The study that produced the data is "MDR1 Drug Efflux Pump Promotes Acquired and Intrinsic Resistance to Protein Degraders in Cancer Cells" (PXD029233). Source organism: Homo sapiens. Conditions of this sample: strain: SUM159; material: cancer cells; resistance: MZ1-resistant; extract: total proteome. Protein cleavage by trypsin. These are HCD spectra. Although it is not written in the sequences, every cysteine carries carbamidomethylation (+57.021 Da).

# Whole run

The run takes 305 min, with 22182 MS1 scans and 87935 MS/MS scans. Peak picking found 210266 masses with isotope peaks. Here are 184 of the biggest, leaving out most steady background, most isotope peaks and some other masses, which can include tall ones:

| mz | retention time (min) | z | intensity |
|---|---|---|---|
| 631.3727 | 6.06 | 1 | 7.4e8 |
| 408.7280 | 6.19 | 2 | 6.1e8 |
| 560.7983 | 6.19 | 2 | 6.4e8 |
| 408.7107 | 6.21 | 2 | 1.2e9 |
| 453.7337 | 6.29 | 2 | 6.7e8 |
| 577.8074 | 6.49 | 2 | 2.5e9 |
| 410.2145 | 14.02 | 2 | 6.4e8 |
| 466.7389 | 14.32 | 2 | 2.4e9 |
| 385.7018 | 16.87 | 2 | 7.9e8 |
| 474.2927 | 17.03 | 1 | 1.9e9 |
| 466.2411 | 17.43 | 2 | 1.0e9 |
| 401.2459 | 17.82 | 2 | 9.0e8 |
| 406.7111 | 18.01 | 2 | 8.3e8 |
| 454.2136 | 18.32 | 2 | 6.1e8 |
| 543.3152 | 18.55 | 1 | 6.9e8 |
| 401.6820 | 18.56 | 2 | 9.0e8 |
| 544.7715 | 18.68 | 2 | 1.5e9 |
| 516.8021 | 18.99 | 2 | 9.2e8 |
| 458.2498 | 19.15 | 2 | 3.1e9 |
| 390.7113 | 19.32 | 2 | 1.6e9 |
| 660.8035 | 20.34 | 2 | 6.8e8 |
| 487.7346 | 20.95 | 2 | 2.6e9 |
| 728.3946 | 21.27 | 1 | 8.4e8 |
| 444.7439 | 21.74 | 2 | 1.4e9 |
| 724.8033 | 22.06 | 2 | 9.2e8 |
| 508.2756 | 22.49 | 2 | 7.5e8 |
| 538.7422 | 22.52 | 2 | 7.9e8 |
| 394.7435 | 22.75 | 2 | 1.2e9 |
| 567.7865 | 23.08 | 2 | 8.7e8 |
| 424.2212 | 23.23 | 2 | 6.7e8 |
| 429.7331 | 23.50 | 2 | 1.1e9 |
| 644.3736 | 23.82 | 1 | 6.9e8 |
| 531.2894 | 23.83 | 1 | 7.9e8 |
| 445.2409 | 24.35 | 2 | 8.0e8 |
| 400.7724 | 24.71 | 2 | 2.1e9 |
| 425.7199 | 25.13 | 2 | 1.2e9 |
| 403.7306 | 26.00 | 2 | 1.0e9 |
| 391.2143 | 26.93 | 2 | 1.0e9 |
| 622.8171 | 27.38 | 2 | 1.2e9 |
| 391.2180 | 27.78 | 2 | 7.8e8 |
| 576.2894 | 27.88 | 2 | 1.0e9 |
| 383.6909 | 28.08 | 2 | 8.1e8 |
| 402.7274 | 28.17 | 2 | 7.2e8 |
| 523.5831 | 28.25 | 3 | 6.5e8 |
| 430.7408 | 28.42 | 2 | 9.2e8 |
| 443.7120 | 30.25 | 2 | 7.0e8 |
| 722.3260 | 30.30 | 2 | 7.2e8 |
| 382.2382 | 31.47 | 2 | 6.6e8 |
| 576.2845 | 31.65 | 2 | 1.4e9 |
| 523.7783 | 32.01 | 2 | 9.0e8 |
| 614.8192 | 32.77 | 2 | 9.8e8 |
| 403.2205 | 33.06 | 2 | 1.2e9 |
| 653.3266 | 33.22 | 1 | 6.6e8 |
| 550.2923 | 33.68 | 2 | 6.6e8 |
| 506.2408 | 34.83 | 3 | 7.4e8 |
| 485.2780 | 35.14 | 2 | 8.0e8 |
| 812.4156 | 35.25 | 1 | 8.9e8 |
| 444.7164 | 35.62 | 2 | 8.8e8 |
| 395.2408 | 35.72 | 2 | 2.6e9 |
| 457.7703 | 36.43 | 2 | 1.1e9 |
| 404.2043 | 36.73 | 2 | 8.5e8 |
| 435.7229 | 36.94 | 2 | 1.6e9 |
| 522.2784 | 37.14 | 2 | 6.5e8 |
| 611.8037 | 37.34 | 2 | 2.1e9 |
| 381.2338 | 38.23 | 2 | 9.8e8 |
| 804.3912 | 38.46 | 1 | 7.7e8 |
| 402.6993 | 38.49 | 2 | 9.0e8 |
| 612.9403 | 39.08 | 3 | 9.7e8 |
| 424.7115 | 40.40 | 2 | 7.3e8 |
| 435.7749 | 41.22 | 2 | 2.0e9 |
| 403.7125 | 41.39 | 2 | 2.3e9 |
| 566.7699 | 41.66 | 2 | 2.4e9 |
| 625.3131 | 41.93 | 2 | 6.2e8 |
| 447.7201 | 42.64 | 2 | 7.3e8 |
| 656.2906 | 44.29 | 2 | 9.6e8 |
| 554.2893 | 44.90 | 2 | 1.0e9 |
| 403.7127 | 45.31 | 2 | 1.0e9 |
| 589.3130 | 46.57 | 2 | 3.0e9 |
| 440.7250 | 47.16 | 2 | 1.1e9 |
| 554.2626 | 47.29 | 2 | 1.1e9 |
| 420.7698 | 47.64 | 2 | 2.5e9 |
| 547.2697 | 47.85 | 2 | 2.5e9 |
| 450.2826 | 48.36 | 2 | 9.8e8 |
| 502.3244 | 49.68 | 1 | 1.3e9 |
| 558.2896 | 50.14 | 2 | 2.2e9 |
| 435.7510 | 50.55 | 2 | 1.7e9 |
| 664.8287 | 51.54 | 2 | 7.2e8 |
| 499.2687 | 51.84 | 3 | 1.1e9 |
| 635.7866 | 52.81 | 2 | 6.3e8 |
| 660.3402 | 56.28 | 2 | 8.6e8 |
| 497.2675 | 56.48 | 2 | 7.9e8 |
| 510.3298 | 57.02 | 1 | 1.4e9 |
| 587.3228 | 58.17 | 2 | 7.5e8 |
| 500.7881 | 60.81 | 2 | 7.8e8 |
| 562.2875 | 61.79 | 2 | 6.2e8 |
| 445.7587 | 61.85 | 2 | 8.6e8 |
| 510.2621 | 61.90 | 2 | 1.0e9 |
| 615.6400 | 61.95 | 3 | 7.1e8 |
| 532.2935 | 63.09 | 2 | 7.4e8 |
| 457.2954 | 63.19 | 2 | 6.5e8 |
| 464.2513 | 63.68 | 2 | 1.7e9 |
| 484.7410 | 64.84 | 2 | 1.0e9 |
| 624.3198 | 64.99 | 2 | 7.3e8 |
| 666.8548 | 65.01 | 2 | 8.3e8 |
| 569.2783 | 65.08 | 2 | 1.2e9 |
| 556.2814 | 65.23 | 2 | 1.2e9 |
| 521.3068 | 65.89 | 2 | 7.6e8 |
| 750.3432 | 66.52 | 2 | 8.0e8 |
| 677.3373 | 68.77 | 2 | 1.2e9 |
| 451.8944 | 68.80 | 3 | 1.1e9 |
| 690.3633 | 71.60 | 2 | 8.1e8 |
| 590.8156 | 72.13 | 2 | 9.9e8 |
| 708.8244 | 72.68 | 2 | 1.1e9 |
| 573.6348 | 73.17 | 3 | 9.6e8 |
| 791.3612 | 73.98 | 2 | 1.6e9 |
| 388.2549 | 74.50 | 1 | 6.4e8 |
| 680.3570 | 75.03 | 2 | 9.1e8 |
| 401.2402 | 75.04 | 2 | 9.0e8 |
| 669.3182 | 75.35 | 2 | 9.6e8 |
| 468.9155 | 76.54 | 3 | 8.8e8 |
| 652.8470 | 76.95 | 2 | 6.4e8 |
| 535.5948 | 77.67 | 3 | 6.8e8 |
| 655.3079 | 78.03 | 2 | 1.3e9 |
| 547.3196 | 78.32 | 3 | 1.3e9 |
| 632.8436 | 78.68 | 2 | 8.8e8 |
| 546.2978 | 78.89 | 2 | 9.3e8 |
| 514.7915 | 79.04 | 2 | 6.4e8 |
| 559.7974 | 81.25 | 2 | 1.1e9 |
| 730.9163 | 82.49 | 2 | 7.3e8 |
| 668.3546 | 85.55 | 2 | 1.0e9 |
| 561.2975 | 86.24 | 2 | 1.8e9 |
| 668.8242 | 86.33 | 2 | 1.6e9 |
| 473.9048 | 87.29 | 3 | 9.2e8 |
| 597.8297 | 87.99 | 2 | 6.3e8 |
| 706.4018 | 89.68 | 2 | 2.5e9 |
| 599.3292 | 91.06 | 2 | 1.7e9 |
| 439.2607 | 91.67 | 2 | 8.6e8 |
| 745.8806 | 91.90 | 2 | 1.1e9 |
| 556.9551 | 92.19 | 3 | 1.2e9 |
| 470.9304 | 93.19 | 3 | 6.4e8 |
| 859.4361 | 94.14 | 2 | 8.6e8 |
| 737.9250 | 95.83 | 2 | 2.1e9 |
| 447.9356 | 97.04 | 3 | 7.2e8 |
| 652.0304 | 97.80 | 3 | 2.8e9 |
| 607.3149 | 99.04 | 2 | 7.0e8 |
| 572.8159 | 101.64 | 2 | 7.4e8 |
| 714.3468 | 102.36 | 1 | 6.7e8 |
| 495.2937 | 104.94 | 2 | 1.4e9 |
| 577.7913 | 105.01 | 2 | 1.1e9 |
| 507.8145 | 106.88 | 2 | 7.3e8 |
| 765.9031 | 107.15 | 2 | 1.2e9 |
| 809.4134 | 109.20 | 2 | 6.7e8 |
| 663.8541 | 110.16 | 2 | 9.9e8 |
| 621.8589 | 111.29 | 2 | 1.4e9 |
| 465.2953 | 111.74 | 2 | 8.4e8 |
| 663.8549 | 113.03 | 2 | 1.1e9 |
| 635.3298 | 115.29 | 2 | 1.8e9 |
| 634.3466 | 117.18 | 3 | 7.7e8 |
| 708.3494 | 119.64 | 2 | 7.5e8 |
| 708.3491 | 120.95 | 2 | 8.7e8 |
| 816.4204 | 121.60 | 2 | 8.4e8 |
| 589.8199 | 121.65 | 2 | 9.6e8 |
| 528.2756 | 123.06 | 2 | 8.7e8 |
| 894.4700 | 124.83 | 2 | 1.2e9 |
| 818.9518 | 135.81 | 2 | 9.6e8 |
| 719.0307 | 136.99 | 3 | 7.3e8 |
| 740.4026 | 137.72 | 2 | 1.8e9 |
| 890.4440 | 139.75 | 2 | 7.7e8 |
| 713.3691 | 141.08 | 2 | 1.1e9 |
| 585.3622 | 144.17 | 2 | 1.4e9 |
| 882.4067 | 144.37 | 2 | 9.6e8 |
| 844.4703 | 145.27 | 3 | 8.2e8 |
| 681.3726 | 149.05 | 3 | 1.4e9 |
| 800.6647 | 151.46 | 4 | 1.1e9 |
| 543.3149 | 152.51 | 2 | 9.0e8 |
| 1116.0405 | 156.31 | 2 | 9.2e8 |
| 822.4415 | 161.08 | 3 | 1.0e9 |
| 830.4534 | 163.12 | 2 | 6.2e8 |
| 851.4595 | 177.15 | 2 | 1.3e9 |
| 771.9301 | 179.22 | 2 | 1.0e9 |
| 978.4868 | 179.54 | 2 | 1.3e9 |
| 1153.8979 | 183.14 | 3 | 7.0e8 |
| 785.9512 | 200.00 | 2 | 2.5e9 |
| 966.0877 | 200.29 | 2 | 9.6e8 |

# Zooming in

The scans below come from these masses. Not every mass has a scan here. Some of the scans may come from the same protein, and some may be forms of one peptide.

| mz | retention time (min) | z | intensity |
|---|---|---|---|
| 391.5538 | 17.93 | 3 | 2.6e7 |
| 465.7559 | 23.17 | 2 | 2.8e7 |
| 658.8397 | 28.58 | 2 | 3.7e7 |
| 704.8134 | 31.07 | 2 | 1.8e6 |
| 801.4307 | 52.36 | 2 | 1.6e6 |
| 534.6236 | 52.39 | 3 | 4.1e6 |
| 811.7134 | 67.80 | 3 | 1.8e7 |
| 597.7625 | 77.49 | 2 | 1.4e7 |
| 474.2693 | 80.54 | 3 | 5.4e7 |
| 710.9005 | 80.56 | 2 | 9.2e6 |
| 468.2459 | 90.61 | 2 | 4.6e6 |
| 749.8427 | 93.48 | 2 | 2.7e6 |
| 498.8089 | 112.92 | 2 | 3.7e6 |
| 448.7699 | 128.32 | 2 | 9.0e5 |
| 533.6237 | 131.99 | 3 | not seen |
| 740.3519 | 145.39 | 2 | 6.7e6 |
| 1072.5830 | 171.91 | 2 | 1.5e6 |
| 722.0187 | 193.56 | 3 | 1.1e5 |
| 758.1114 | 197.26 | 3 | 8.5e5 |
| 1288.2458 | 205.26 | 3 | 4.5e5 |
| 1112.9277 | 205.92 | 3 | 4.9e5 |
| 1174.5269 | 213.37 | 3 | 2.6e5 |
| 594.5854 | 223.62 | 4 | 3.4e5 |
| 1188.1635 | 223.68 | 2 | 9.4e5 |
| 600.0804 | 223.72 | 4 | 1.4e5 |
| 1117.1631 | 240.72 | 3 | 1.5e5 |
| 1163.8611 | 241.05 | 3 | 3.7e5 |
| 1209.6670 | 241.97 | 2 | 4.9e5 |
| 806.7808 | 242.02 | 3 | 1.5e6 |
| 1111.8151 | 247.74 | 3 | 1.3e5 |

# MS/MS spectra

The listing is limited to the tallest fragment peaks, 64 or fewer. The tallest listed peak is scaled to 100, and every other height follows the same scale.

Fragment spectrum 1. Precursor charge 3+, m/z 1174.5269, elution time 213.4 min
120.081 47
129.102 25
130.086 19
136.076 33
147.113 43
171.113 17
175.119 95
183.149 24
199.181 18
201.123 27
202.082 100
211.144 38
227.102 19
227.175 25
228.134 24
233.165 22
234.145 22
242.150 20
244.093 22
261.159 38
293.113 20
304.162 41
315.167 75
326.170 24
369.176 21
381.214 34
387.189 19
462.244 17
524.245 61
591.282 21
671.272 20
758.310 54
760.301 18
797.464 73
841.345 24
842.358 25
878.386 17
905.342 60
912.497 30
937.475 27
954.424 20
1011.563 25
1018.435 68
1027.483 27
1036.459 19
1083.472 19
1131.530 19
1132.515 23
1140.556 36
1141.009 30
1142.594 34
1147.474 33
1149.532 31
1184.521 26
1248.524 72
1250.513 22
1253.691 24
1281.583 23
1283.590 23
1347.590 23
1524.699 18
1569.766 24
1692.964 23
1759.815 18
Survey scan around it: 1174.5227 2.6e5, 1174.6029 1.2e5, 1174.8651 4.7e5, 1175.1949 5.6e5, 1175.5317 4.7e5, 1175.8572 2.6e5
Peak annotations: 175.119: y1 +R; 304.162: y2 +E; 524.245: y4 +GY; 905.342: y7 +MSM(diox); 1018.435: y8 +I; 1147.474: y9 +E; 1248.524: y10 +T; 1347.590: y11 +V; 202.082: b2 +SN; 315.167: b3 +L; 591.282: b5 +FE; 878.386: b8 +DAT; 1036.459: b10 +SA; 1149.532: b11 +L; 1131.530: b11-18; 1132.515: b11-17; 201.123: internal VT; 228.134: internal NL; 233.165: internal LF-28; 244.093: internal EN; 261.159: internal LF; 293.113: internal YE; 120.081: imm F; 136.076: imm Y
Likeliest peptide: SNLFEDATSALVTGQSYENM(ox)VTEIMSM(diox)GYER
Match confidence: 50%
Other candidates: SNLFEDATSALVTGQSYENM(ox)VTEIM(diox)SMGYER 40%
The peaks do not settle the modification site.

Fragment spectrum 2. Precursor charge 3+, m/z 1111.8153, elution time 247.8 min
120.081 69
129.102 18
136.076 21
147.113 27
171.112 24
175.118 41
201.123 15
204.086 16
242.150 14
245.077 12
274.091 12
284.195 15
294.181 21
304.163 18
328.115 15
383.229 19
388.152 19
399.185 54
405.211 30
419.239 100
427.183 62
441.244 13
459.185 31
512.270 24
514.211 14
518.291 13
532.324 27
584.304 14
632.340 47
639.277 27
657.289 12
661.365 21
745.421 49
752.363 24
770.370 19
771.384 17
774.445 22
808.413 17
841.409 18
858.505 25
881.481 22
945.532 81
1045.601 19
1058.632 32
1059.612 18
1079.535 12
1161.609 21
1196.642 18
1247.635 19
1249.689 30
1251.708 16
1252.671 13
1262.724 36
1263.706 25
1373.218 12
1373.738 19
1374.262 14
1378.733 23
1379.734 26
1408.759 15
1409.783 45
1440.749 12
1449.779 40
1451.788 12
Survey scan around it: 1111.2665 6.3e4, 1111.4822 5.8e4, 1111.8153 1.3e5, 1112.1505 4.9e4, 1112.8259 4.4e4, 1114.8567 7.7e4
Peak annotations: 175.118: y1 +R; 304.163: y2 +E; 405.211: y3 +T; 518.291: y4 +L; 632.340: y5 +N; 745.421: y6 +L; 858.505: y7 +L; 945.532: y8 +S; 1058.632: y9 +I; 1262.724: y11 +GF; 1409.783: y12 +F; 328.115: b3-17; 427.183: b4-17; 514.211: b5-17; 120.081: imm F
Likeliest peptide: QTDVSEDSNDDMDEDEVFGFISLLNLTER
Match confidence: 90%

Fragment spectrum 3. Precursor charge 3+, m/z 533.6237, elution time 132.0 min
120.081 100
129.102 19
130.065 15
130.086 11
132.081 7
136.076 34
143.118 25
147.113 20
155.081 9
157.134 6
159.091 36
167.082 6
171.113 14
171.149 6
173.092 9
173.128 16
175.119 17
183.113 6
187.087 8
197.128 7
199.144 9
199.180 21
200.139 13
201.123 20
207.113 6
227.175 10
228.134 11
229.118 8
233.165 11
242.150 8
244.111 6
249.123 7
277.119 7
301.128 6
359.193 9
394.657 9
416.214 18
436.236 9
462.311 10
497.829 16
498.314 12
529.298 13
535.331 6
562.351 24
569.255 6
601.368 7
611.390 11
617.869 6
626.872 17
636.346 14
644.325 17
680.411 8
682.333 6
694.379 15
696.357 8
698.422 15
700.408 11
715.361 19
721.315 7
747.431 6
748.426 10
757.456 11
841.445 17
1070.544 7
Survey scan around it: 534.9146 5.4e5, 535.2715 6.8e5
Peak annotations: 147.113: y1 +K; 359.193: y3 +PD; 416.214: y4 +G; 529.298: y5 +L; 644.325: y6 +D; 715.361: y7 +A; 611.390: b5; 698.422: b6 +S; 129.102: y1-18; 130.086: y1-17; 680.411: b6-18; 159.091: imm W
Likeliest peptide: ERLVLSWADLGPDK
Match confidence: 99%

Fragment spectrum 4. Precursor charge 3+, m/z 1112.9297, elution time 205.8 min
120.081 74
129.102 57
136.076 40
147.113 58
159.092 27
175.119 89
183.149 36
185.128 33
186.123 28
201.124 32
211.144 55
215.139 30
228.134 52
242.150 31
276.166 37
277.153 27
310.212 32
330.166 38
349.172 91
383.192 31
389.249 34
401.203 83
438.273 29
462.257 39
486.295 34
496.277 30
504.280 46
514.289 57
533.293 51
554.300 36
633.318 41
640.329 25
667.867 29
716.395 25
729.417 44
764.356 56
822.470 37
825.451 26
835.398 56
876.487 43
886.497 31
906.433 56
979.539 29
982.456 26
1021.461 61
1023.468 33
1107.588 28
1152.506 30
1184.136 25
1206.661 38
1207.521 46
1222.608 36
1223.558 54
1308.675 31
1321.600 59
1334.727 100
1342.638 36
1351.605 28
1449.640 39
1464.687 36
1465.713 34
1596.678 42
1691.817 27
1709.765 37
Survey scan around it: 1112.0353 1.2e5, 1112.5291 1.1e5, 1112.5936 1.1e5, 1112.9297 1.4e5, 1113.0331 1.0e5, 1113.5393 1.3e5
Peak annotations: 147.113: y1 +K; 349.172: y3 +SD; 462.257: y4 +L; 533.293: y5 +A; 1023.468: y9; 1152.506: y10 +E; 1223.558: y11 +A; 1351.605: y12 +Q; 1464.687: y13 +L; 1691.817: y16 +GAV; 979.539: b10; 1107.588: b11 +Q; 554.300: b11^2; 1206.661: b12 +V; 1334.727: b13 +Q; 667.867: b13^2; 716.395: b14^2 +P; 822.470: b16^2 +LV; 886.497: b18^2 +GA; 129.102: y1-18; 186.123: a2; 228.134: internal VGA; 310.212: internal PLV; 438.273: internal VQPL
Likeliest peptide: NVGVRPGDAIQVQPLVGAVLQAEEM(ox)DVALSDK isolated at M+2
Match confidence: 99%

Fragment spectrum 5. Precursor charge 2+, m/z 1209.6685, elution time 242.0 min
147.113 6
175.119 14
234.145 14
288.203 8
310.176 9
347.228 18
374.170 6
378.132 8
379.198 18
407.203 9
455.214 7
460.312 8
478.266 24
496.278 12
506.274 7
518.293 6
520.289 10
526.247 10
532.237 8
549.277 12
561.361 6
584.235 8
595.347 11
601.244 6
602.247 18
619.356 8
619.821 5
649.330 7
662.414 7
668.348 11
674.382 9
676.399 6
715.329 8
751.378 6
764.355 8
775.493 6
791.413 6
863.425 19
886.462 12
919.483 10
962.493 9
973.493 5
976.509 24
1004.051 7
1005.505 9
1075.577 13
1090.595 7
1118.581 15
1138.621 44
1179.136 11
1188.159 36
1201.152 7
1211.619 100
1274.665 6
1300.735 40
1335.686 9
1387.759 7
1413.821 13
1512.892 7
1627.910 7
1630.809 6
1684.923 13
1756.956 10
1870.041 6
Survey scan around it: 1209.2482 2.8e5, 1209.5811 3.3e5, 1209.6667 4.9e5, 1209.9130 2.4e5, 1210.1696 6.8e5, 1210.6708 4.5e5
Peak annotations: 147.113: y1 +K; 234.145: y2 +S; 347.228: y3 +L; 460.312: y4 +I; 561.361: y5 +T; 662.414: y6 +T; 775.493: y7 +I; 1090.595: y10 +AED; 1300.735: y12 +PL; 1413.821: y13 +L; 1512.892: y14 +V; 1627.910: y15 +D; 1756.956: y16 +E; 1870.041: y17 +L; 1004.051: y18^2 +H; 1138.621: y21^2 +PTA; 549.277: b5; 1005.505: b9; 1118.581: b10 +L; 1201.152: precursor-17^2; 407.203: internal PTAH; 520.289: internal PTAHL; 526.247: internal PLAED; 649.330: internal PTAHLE
Likeliest peptide: (carb)-VPTAHLEDVLPLAEDITTILSK
Match confidence: 85%

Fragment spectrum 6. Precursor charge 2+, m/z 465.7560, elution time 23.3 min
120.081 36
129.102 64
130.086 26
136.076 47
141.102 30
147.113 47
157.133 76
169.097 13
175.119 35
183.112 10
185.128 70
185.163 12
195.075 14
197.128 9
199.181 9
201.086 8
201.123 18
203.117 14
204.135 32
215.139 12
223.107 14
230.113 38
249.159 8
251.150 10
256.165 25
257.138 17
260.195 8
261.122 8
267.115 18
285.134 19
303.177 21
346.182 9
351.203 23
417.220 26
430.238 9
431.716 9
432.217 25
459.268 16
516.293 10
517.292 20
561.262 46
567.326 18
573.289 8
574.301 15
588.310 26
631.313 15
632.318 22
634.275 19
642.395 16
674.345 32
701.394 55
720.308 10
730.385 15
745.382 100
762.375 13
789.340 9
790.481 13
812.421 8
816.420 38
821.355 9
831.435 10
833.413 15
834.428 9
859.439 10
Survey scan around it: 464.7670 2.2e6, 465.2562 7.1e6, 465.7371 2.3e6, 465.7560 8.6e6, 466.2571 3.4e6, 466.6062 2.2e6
Peak annotations: 175.119: y1 +R; 303.177: y2 +Q; 432.217: y3 +E; 561.262: y4 +E; 674.345: y5 +L; 745.382: y6 +A; 816.420: y7 +A; 185.128: b2 +LA; 256.165: b3 +A; 157.133: a2
Likeliest peptide: LAALEEQR isolated at M+1
Match confidence: 90%

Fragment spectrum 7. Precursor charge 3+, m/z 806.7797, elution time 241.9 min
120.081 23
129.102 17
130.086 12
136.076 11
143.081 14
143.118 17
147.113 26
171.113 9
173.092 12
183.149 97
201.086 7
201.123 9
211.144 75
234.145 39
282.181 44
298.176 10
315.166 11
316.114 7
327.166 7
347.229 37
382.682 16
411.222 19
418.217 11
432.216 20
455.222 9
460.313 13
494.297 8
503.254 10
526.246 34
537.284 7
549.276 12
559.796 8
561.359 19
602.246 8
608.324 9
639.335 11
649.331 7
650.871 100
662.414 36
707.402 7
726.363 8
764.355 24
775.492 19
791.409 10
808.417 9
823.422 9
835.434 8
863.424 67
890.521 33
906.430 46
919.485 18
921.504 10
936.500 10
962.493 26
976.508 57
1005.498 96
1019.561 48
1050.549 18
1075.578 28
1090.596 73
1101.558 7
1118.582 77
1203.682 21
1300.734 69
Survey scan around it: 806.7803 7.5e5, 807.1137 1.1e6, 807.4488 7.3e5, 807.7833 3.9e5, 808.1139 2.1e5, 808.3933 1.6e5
Same neutral mass as scan 5, at another charge and at about the same time. The peaks in common include scan 5's y2, y3, y4, y5, y6, y7, y10 and y12.
Peak annotations: 147.113: y1 +K; 234.145: y2 +S; 347.229: y3 +L; 460.313: y4 +I; 561.359: y5 +T; 662.414: y6 +T; 775.492: y7 +I; 890.521: y8 +D; 1019.561: y9 +E; 1090.596: y10 +A; 1203.682: y11 +L; 1300.734: y12 +P; 650.871: y12^2; 143.081: b1 +(carb)-V; 549.276: b5; 791.409: b7 +LE; 906.430: b8 +D; 1005.498: b9 +V; 503.254: b9^2; 1118.582: b10 +L; 559.796: b10^2; 608.324: b11^2 +P; 129.102: y1-18; 130.086: y1-17; 537.284: y10-17^2; 173.092: internal TA; 183.149: internal LP-28; 201.086: internal AE; 201.123: internal LS; 211.144: internal LP; 282.181: internal PLA; 316.114: internal AED; 411.222: internal PLAE; 639.335: internal PLAEDI; 649.331: internal PTAHLE
Likeliest peptide: (carb)-VPTAHLEDVLPLAEDITTILSK
Match confidence: 75%

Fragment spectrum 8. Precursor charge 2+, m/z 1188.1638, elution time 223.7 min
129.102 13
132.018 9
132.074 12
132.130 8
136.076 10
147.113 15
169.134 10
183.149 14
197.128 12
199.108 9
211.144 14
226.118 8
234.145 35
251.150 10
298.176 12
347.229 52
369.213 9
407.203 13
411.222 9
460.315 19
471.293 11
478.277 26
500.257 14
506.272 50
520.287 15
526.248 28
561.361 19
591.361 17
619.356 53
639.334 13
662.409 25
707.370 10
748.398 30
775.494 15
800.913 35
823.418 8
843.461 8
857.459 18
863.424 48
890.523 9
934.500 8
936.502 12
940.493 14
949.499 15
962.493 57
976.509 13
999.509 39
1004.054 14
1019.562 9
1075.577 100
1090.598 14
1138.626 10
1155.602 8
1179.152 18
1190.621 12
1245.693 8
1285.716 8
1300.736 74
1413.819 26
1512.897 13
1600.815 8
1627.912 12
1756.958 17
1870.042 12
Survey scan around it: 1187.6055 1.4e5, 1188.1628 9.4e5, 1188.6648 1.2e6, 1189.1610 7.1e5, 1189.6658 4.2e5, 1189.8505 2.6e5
Against scan 5, this peptide measures about 43.01 Da lighter. Shared peaks include scan 5's y12, y13, y14, y15, y16, y17, y18^2 and y21^2. Moved by the same mass: that scan's b5 to 506.272, b9 to 962.493, b10 to 1075.577.
Peak annotations: 147.113: y1 +K; 234.145: y2 +S; 347.229: y3 +L; 460.315: y4 +I; 561.361: y5 +T; 662.409: y6 +T; 775.494: y7 +I; 890.523: y8 +D; 1019.562: y9 +E; 1090.598: y10 +A; 1300.736: y12 +PL; 1413.819: y13 +L; 1512.897: y14 +V; 1627.912: y15 +D; 1756.958: y16 +E; 1870.042: y17 +L; 1004.054: y18^2 +H; 1138.626: y21^2 +PTA; 197.128: b2 +VP; 298.176: b3 +T; 369.213: b4 +A; 506.272: b5 +H; 619.356: b6 +L; 748.398: b7 +E; 863.424: b8 +D; 962.493: b9 +V; 1075.577: b10 +L; 1285.716: b12 +PL; 1600.815: b15 +AED; 800.913: b15^2; 857.459: b16^2 +I; 129.102: y1-18; 949.499: b18-18^2; 169.134: a2; 478.277: a5; 591.361: a6; 934.500: a9; 1179.152: precursor-18^2; 183.149: internal LP-28; 199.108: internal PT; 211.144: internal LP; 251.150: internal HL; 407.203: internal PTAH; 411.222: internal PLAE; 520.287: internal PTAHL; 526.248: internal PLAED; 639.334: internal PLAEDI
Likeliest peptide: VPTAHLEDVLPLAEDITTILSK
Match confidence: 99%

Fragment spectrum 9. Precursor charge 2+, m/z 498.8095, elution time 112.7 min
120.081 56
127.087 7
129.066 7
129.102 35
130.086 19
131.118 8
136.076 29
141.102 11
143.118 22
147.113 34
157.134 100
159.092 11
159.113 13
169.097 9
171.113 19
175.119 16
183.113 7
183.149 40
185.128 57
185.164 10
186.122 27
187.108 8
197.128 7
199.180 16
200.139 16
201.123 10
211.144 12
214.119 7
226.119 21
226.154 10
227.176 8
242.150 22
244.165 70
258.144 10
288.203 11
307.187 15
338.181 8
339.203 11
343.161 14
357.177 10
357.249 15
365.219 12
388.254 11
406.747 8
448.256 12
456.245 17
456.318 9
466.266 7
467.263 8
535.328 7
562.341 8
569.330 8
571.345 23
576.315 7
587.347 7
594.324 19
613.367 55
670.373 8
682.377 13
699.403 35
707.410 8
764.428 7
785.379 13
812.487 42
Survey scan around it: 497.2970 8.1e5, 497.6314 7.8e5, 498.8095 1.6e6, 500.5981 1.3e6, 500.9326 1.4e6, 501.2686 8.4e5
Peak annotations: 147.113: y1 +K; 244.165: y2 +P; 357.249: y3 +L; 456.318: y4 +V; 571.345: y5 +D; 699.403: y6 +Q; 812.487: y7 +L; 406.747: y7^2; 185.128: b2 +AL; 129.102: y1-18; 130.086: y1-17; 226.154: y2-18; 682.377: y6-17; 157.134: a2; 343.161: internal QDV; 357.177: internal LQD; 456.245: internal LQDV
Likeliest peptide: ALLQDVLPK
Match confidence: 99%

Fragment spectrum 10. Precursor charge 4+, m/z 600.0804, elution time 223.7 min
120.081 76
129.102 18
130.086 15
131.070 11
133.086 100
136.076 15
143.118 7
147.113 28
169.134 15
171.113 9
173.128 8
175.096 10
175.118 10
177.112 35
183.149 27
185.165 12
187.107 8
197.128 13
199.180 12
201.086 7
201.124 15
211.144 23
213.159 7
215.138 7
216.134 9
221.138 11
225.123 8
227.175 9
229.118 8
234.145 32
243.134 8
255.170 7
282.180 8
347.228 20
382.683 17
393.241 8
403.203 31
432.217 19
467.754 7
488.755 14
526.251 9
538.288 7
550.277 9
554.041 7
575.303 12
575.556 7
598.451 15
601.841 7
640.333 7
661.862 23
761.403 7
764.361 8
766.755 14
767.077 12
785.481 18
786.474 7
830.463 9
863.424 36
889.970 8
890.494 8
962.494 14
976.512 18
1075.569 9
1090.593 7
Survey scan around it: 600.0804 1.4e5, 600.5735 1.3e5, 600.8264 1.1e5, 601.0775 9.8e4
Peak annotations: 147.113: y1 +K; 234.145: y2 +S; 347.228: y3 +L; 661.862: y12^2; 889.970: y16^2; 197.128: b2 +VP; 863.424: b8; 432.217: b8^2; 962.494: b9 +V; 1075.569: b10 +L; 538.288: b10^2; 129.102: y1-18; 130.086: y1-17; 216.134: y2-18; 169.134: a2; 282.180: internal PLA
Likeliest peptide: VPTAHLEDVLPLAEDITTILSK and a sodium ion in place of a proton (+21.982 Da), position not fixed by the fragments
Match confidence: 40%

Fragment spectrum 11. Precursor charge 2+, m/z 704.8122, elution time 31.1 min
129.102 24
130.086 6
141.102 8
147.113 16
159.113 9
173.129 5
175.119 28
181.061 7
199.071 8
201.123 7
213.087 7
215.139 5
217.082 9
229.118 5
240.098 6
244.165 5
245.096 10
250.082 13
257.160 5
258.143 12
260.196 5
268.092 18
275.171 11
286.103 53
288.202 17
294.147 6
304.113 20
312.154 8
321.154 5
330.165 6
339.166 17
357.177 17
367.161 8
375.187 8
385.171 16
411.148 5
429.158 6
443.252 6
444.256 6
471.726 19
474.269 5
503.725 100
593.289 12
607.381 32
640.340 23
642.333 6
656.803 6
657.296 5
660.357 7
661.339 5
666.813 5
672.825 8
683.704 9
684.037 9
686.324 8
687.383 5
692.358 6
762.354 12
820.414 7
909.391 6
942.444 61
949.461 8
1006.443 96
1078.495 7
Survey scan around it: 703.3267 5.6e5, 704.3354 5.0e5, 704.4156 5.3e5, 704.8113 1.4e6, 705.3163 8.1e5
Peak annotations: 175.119: y1 +R; 288.202: y2 +L; 474.269: y4 +GE; 762.354: y6 +CQ; 909.391: y7 +M(ox); 1006.443: y8 +P; 503.725: y8^2; 217.082: b2 +ES; 304.113: b3 +S; 942.444: y8-64; 471.726: y8-64^2; 199.071: b2-18; 286.103: b3-18; 385.171: b4-18; 245.096: internal PM(ox)
Likeliest peptide: ESSVPM(ox)CQGELR
Match confidence: 99%

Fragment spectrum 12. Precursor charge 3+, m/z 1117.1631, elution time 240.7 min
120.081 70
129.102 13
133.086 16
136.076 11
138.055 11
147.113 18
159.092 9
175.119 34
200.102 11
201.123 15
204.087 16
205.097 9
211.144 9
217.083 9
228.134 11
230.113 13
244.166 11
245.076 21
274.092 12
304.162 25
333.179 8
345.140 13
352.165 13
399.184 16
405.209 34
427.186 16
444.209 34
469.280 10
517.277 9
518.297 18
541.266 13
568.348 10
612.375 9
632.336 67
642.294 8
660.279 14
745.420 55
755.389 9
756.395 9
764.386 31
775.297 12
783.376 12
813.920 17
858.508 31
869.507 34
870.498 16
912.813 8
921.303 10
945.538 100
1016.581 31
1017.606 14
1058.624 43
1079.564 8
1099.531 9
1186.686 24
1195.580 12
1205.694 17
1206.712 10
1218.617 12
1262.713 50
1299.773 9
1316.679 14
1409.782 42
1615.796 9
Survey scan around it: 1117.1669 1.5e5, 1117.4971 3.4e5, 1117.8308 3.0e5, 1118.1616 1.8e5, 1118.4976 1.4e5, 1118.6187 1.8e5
Relative to scan 2, this peptide measures about 16.04 Da heavier. Recurring here: scan 2's y4, y5, y6, y7, y8, y9, y11 and y12.
Peak annotations: 175.119: y1 +R; 304.162: y2 +E; 405.209: y3 +T; 518.297: y4 +L; 632.336: y5 +N; 745.420: y6 +L; 858.508: y7 +L; 945.538: y8 +S; 1058.624: y9 +I; 1205.694: y10 +F; 1262.713: y11 +G; 1409.782: y12 +F; 230.113: b2 +QT; 345.140: b3 +D; 444.209: b4 +V; 660.279: b6 +SE; 427.186: b4-17; 201.123: internal IS; 205.097: internal FG; 217.083: internal TD; 228.134: internal LN; 245.076: internal ED; 352.165: internal FGF; 120.081: imm F
Likeliest peptide: QTDVSEDSNDDM(ox)DEDEVFGFISLLNLTER
Match confidence: 99%

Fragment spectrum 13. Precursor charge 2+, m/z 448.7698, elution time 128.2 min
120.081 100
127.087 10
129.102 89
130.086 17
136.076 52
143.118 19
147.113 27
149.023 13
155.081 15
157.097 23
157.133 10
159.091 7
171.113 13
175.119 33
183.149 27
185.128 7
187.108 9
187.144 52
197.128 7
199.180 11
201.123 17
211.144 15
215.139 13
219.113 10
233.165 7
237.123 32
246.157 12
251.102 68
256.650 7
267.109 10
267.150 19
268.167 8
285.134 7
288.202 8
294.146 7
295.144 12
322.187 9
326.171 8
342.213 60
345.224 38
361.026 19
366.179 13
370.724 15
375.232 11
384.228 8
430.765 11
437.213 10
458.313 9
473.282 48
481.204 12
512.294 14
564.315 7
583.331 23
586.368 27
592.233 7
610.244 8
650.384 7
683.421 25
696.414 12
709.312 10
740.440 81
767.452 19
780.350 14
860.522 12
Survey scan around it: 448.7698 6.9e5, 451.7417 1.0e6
Peak annotations: 175.119: y1 +R; 246.157: y2 +A; 345.224: y3 +V; 473.282: y4 +Q; 586.368: y5 +L; 683.421: y6 +P; 342.213: y6^2; 740.440: y7 +G; 370.724: y7^2; 157.097: b1 +(carb)-L; 129.102: a1; 268.167: internal GPL
Likeliest peptide: (carb)-LGPLQVAR
Match confidence: 90%

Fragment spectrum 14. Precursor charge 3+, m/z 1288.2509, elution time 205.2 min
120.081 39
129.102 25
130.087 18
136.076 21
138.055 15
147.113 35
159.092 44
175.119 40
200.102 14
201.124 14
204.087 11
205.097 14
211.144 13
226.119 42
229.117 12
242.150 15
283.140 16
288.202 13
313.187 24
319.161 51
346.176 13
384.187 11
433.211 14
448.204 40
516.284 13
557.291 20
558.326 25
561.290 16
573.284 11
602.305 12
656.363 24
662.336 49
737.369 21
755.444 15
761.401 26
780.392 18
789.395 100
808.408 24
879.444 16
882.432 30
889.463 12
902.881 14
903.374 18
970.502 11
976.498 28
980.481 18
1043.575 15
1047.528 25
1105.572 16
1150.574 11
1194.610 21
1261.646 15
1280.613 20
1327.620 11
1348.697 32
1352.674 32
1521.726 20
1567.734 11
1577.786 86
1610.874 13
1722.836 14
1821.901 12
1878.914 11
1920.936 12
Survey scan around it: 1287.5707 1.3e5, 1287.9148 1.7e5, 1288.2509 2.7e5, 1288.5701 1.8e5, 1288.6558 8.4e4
Peak annotations: 147.113: y1 +K; 319.161: y3 +GD; 448.204: y4 +E; 561.290: y5 +L; 662.336: y6 +T; 761.401: y7 +V; 889.463: y8 +Q; 976.498: y9 +S; 1047.528: y10 +A; 1194.610: y11 +F; 1352.674: y13 +GT; 1577.786: y15 +PQ; 789.395: y15^2; 882.432: y16^2 +W; 1878.914: y17 +D; 200.102: b2 +QA; 313.187: b3 +I; 129.102: y1-18; 130.087: y1-17; 780.392: y15-18^2; 201.124: internal VT; 205.097: internal GF; 226.119: internal PQ; 229.117: internal ID; 283.140: internal PQG; 384.187: internal PQGT; 433.211: internal GFLD; 120.081: imm F; 159.092: imm W
Likeliest peptide: QAIDDDCNQTGQM(ox)TAGFLDWPQGTFASQVTLEGDK isolated at M+2
Match confidence: 75%
Other candidates: QAIDDDCN(deam)QTGQM(ox)TAGFLDWPQGTFASQVTLEGDK isolated at M+1 10%
The 1 Da shift has two readings: isotope or deamidation.

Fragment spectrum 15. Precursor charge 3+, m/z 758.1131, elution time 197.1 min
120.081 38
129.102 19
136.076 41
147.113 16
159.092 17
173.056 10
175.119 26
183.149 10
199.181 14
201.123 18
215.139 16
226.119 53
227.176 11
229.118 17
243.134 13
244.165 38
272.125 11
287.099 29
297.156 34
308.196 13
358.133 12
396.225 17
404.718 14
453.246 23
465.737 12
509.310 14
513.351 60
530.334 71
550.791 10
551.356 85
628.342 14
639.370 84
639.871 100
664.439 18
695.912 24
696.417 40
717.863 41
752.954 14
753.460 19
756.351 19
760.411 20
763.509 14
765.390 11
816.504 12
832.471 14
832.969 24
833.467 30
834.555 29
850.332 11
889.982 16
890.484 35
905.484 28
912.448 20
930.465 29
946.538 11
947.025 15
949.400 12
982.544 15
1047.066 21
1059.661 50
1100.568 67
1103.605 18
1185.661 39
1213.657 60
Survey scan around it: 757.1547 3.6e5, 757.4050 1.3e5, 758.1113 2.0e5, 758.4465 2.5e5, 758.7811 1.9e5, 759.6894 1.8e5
Peak annotations: 147.113: y1 +K; 244.165: y2 +P; 551.356: y5 +PPL; 664.439: y6 +L; 763.509: y7 +V; 1059.661: y10 +PQA; 530.334: y10^2; 930.465: b8; 465.737: b8^2; 1100.568: b10 +LG; 550.791: b10^2; 1213.657: b11 +I; 129.102: y1-18; 175.119: b3-18^2; 912.448: b8-18; 1185.661: a11; 297.156: internal PQA; 308.196: internal LPP; 396.225: internal GIPQ; 509.310: internal PQAVL; 120.081: imm F
Likeliest peptide: RPLEATFDLGIPQAVLPPLPK
Match confidence: 90%

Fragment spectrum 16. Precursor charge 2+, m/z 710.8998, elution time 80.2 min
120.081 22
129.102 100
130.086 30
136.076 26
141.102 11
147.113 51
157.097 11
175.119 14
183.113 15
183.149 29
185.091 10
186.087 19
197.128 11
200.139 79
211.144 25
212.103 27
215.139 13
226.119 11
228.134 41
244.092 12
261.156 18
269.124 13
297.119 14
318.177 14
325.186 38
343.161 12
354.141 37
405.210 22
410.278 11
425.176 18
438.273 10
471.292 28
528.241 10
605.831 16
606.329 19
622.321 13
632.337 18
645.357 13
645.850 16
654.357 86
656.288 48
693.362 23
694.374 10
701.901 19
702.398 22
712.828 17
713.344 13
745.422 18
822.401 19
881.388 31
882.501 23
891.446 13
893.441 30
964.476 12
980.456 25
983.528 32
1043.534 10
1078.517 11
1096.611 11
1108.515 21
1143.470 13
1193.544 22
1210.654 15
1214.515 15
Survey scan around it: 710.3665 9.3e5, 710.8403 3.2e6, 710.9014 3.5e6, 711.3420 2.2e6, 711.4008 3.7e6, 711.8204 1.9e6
Peak annotations: 147.113: y1 +K; 261.156: y2 +N; 318.177: y3 +G; 405.210: y4 +S; 632.337: y6 +NL; 745.422: y7 +L; 983.528: y9 +TH; 1096.611: y10 +L; 1210.654: y11 +N; 605.831: y11^2; 654.357: y12^2 +P; 211.144: b2 +LP; 325.186: b3 +N; 438.273: b4 +L; 129.102: y1-18; 130.086: y1-17; 645.357: y12-18^2; 645.850: y12-17^2; 183.149: a2; 410.278: a4; 701.901: precursor-18^2; 606.329: y11^2 M+1; 702.398: precursor-18^2 M+1
Likeliest peptide: LPNLTHLNLSGNK
Match confidence: 99%
Probable co-eluting peptide: NLDNAAEAAEQFK (2+, m/z 710.84): 228.134: b2; 343.161: b3; 528.241: b5; 622.321: y5; 693.362: y6; 822.401: y7; 893.441: y8; 964.476: y9; 1078.517: y10; 1193.544: y11

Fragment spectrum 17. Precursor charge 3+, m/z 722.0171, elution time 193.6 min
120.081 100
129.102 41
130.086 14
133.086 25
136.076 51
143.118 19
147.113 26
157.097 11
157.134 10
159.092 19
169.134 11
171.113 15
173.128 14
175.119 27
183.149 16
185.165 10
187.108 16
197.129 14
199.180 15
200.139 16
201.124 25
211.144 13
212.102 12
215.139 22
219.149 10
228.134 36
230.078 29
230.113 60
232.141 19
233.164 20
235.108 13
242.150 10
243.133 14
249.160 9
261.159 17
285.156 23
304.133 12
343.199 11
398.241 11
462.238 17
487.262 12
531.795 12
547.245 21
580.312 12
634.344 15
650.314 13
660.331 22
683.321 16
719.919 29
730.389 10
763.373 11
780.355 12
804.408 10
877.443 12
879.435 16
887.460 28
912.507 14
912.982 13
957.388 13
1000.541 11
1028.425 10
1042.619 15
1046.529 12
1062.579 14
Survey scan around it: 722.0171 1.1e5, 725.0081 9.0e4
Peak annotations: 147.113: y1 +K; 462.238: y4 +PM(ox)A; 650.314: y6 +TS; 683.321: b6; 879.435: b8 +PV; 129.102: y1-18; 130.086: y1-17; 200.139: y2-18; 201.124: y2-17; 398.241: y4-64; 120.081: imm F
Likeliest peptide: M(ox)FFALGPVASVAFCTSPM(ox)AK
Match confidence: 90%

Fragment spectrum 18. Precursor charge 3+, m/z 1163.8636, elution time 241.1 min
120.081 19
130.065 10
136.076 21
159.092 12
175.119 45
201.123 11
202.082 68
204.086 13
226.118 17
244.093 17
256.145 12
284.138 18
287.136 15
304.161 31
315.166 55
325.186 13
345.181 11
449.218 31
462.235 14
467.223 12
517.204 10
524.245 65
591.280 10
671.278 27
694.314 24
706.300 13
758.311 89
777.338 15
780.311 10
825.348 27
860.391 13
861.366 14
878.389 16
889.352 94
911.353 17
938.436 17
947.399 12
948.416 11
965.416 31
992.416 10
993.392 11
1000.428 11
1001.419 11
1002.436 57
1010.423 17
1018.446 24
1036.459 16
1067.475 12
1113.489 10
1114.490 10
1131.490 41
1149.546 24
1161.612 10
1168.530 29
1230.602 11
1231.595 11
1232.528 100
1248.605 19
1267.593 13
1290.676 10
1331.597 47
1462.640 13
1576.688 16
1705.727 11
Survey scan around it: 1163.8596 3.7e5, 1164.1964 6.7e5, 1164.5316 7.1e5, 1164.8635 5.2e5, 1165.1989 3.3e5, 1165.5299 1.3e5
Peak annotations: 175.119: y1 +R; 304.161: y2 +E; 467.223: y3 +Y; 524.245: y4 +G; 671.278: y5 +M(ox); 758.311: y6 +S; 889.352: y7 +M; 1002.436: y8 +I; 1131.490: y9 +E; 1232.528: y10 +T; 1331.597: y11 +V; 1462.640: y12 +M; 1576.688: y13 +N; 1705.727: y14 +E; 202.082: b2 +SN; 315.166: b3 +L; 462.235: b4 +F; 591.280: b5 +E; 706.300: b6 +D; 777.338: b7 +A; 878.389: b8 +T; 965.416: b9 +S; 1036.459: b10 +A; 1149.546: b11 +L; 1248.605: b12 +V; 287.136: y2-17; 449.218: y3-18; 694.314: y6-64; 938.436: y8-64; 1067.475: y9-64; 1113.489: y9-18; 1168.530: y10-64; 1267.593: y11-64; 860.391: b8-18; 861.366: b8-17; 947.399: b9-18; 1018.446: b10-18; 1230.602: b12-18; 1231.595: b12-17; 201.123: internal VT; 244.093: internal EN; 120.081: imm F; 136.076: imm Y; 1114.490: y9-18 M+1
Likeliest peptide: SNLFEDATSALVTGQSYENMVTEIMSM(ox)GYER
Match confidence: 90%

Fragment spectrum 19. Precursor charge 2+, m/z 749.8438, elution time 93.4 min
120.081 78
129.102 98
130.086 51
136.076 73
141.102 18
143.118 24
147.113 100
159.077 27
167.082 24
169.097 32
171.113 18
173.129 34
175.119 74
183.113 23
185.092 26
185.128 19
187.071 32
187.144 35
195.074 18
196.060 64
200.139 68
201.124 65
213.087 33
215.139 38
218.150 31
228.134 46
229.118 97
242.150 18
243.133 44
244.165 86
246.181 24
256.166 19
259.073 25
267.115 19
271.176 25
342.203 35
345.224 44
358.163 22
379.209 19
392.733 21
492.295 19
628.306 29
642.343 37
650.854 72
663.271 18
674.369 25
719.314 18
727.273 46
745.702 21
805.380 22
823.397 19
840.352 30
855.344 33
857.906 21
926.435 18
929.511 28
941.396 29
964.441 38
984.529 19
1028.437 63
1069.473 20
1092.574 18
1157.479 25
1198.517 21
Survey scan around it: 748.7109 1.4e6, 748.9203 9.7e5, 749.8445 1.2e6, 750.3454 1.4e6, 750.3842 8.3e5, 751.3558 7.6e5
Peak annotations: 147.113: y1 +K; 218.150: y2 +A; 727.273: y6; 840.352: y7 +I; 941.396: y8 +T; 1028.437: y9 +S; 1157.479: y10 +E; 229.118: b2 +ID; 342.203: b3 +L; 129.102: y1-18; 130.086: y1-17; 200.139: y2-18; 663.271: y6-64; 964.441: y9-64; 201.124: a2; 358.163: internal DLE
Likeliest peptide: IDLESTIDM(ox)SCAK
Match confidence: 99%

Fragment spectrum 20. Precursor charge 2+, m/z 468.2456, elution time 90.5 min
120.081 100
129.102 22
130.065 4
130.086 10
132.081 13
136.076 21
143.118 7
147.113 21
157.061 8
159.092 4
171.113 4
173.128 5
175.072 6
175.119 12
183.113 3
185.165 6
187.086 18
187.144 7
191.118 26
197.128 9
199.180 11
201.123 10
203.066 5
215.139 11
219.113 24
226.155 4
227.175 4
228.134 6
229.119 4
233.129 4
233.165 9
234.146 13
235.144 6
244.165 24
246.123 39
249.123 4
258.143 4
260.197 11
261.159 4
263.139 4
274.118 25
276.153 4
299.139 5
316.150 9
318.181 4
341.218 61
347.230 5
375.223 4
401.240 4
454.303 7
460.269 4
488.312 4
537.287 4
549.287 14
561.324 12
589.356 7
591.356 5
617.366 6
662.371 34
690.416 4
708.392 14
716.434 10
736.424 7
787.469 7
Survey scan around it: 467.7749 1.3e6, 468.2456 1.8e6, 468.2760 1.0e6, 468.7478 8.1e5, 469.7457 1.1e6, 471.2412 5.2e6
Peak annotations: 147.113: y1 +K; 234.146: y2 +S; 347.230: y3 +I; 549.287: y5 +SD; 662.371: y6 +L; 274.118: b2 +SW; 129.102: y1-18; 130.086: y1-17; 246.123: a2; 316.150: internal LSD; 159.092: imm W
Likeliest peptide: SWLSDISK
Match confidence: 98%
Probable co-eluting peptide: FAVYLPPK (2+, m/z 467.77): 219.113: b2; 244.165: y2; 318.181: b3; 341.218: y3; 454.303: y4; 617.366: y5; 716.434: y6; 787.469: y7

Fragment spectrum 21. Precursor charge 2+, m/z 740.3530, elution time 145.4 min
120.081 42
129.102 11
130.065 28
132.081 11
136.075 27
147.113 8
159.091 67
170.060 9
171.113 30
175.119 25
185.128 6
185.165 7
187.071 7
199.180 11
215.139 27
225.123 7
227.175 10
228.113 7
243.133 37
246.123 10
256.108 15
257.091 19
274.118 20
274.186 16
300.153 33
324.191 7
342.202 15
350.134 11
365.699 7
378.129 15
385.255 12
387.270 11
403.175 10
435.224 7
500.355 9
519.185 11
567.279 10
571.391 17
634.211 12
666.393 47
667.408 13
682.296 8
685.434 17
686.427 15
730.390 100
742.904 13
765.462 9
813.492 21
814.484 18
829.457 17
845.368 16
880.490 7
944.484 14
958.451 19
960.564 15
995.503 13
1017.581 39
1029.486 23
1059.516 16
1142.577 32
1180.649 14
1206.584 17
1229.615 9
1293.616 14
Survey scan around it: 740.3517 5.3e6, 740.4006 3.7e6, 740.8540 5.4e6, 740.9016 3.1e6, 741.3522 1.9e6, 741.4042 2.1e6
Peak annotations: 175.119: y1 +R; 385.255: y3 +PL; 730.390: y6 +PM(ox)T; 365.699: y6^2; 829.457: y7 +V; 944.484: y8 +D; 1059.516: y9 +D; 1206.584: y10 +F; 1293.616: y11 +S; 274.118: b2 +WS; 666.393: y6-64; 765.462: y7-64; 880.490: y8-64; 1142.577: y10-64; 1229.615: y11-64; 256.108: b2-18; 403.175: b3-18; 246.123: a2; 350.134: internal SFD; 378.129: internal FDD; 120.081: imm F; 159.091: imm W
Likeliest peptide: WSFDDVPM(ox)TPLR
Match confidence: 99%

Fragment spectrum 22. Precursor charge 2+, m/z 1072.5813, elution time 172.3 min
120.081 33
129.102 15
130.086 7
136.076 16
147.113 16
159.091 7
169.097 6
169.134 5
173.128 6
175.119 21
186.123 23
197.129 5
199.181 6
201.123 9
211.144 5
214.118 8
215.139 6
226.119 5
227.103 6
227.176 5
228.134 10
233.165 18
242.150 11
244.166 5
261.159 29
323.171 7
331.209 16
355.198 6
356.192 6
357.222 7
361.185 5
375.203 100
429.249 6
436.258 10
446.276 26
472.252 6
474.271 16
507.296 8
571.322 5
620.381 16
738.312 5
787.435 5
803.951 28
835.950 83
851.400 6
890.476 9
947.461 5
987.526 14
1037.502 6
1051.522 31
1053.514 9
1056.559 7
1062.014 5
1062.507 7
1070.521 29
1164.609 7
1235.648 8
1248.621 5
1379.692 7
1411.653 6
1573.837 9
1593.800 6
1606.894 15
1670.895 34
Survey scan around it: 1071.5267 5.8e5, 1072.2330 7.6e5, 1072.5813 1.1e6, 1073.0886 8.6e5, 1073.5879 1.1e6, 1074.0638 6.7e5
Peak annotations: 147.113: y1 +K; 1051.522: y8; 1164.609: y9 +L; 1235.648: y10 +A; 1573.837: y13 +PQI; 1670.895: y14 +P; 835.950: y14^2; 261.159: b2 +FI; 375.203: b3 +N; 474.271: b4 +V; 571.322: b5 +P; 129.102: y1-18; 130.086: y1-17; 890.476: y7-64; 987.526: y8-64; 1606.894: y14-64; 803.951: y14-64^2; 233.165: a2; 446.276: a4; 169.134: internal VP-28; 186.123: internal NV-28; 197.129: internal VP; 211.144: internal LP; 214.118: internal NV; 226.119: internal PQ; 228.134: internal IN; 242.150: internal QI; 323.171: internal PPQ; 436.258: internal PPQI; 507.296: internal PPQIA; 620.381: internal PPQIAL; 120.081: imm F; 136.076: imm Y
Likeliest peptide: FINVPPQIALPM(ox)YQQLQK
Match confidence: 90%

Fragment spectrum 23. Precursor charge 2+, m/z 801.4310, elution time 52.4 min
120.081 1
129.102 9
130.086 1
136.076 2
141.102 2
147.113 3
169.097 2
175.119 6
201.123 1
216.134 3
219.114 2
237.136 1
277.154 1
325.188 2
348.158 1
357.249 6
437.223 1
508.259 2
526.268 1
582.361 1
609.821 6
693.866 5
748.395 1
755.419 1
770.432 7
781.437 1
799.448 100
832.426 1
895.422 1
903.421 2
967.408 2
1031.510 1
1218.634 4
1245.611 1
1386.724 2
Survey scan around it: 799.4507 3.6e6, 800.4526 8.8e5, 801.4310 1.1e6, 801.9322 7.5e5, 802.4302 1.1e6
Peak annotations: 147.113: y1 +K; 357.249: y3 +PL; 1218.634: y12; 609.821: y12^2; 1386.724: y14 +PA; 693.866: y14^2; 216.134: b2 +SK; 1245.611: b13; 129.102: y1-18; 130.086: y1-17; 895.422: b10-17; 136.076: imm Y
Likeliest peptide: SKPAPSESAGYGIPLK
Match confidence: 90%

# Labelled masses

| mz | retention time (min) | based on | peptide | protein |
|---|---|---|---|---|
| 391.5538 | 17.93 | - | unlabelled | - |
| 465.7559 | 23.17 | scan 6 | LAALEEQR isolated at M+1 | - |
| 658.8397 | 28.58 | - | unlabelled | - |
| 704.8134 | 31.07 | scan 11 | ESSVPM(ox)CQGELR | OGFOD1 |
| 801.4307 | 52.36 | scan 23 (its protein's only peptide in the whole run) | SKPAPSESAGYGIPLK | REEP3 (rests on one peptide) |
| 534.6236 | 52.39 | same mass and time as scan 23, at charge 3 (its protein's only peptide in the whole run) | SKPAPSESAGYGIPLK | REEP3 (rests on one peptide) |
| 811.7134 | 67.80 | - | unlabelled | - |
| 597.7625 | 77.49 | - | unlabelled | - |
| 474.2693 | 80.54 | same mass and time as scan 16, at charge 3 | LPNLTHLNLSGNK | ANP32B |
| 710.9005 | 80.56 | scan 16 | LPNLTHLNLSGNK | ANP32B |
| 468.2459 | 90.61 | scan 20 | SWLSDISK | OGFOD1 |
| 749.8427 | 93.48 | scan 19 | IDLESTIDM(ox)SCAK | OGFOD1 |
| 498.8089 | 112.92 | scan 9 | ALLQDVLPK | CHST14 |
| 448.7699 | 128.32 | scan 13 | (carb)-LGPLQVAR | ETFB |
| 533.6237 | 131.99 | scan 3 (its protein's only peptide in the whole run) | ERLVLSWADLGPDK | PXK (rests on one peptide) |
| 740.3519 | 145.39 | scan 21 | WSFDDVPM(ox)TPLR | BCCIP |
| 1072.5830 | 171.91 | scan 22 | FINVPPQIALPM(ox)YQQLQK | BCCIP |
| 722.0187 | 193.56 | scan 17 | M(ox)FFALGPVASVAFCTSPM(ox)AK | LIPA |
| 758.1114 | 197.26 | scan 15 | RPLEATFDLGIPQAVLPPLPK | MBNL1 |
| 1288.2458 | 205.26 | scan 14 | QAIDDDCNQTGQM(ox)TAGFLDWPQGTFASQVTLEGDK isolated at M+2 (uncertain) | ETFB |
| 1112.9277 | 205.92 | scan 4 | NVGVRPGDAIQVQPLVGAVLQAEEM(ox)DVALSDK isolated at M+2 | AFG2A |
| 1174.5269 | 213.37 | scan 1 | SNLFEDATSALVTGQSYENM(ox)VTEIMSM(diox)GYER (site uncertain) | RAD23B |
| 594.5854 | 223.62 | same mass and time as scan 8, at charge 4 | VPTAHLEDVLPLAEDITTILSK | GC of Bos taurus, a contaminant |
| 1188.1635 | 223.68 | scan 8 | VPTAHLEDVLPLAEDITTILSK | GC of Bos taurus, a contaminant |
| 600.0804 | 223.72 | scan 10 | VPTAHLEDVLPLAEDITTILSK and a sodium ion in place of a proton (+21.982 Da), position not fixed by the fragments (only a guess) | GC of Bos taurus, a contaminant, if the peptide is right |
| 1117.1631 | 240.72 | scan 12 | QTDVSEDSNDDM(ox)DEDEVFGFISLLNLTER | BCCIP |
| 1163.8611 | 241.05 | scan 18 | SNLFEDATSALVTGQSYENMVTEIMSM(ox)GYER | RAD23B |
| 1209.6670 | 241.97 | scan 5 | (carb)-VPTAHLEDVLPLAEDITTILSK | GC of Bos taurus, a contaminant |
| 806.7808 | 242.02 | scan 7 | (carb)-VPTAHLEDVLPLAEDITTILSK (uncertain) | GC of Bos taurus, a contaminant, if the peptide is right |
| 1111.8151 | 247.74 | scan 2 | QTDVSEDSNDDMDEDEVFGFISLLNLTER | BCCIP |

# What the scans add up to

- Scans 2, 12, 21 and 22: 3 peptides of BRCA2 and CDKN1A-interacting protein (BCCIP, Q9P287). These scans cover residues 108-136, 184-201 and 280-291 of its 314 residues.
- Scans 11, 19 and 20: 3 peptides of Prolyl 3-hydroxylase OGFOD1 (OGFOD1, Q8N543). These scans cover residues 125-145 and 429-440 of its 542 residues.
- Scans 13 and 14: 2 peptides of Electron transfer flavoprotein subunit beta (ETFB, P38117). These scans cover residues 99-106 and 125-159 of its 255 residues.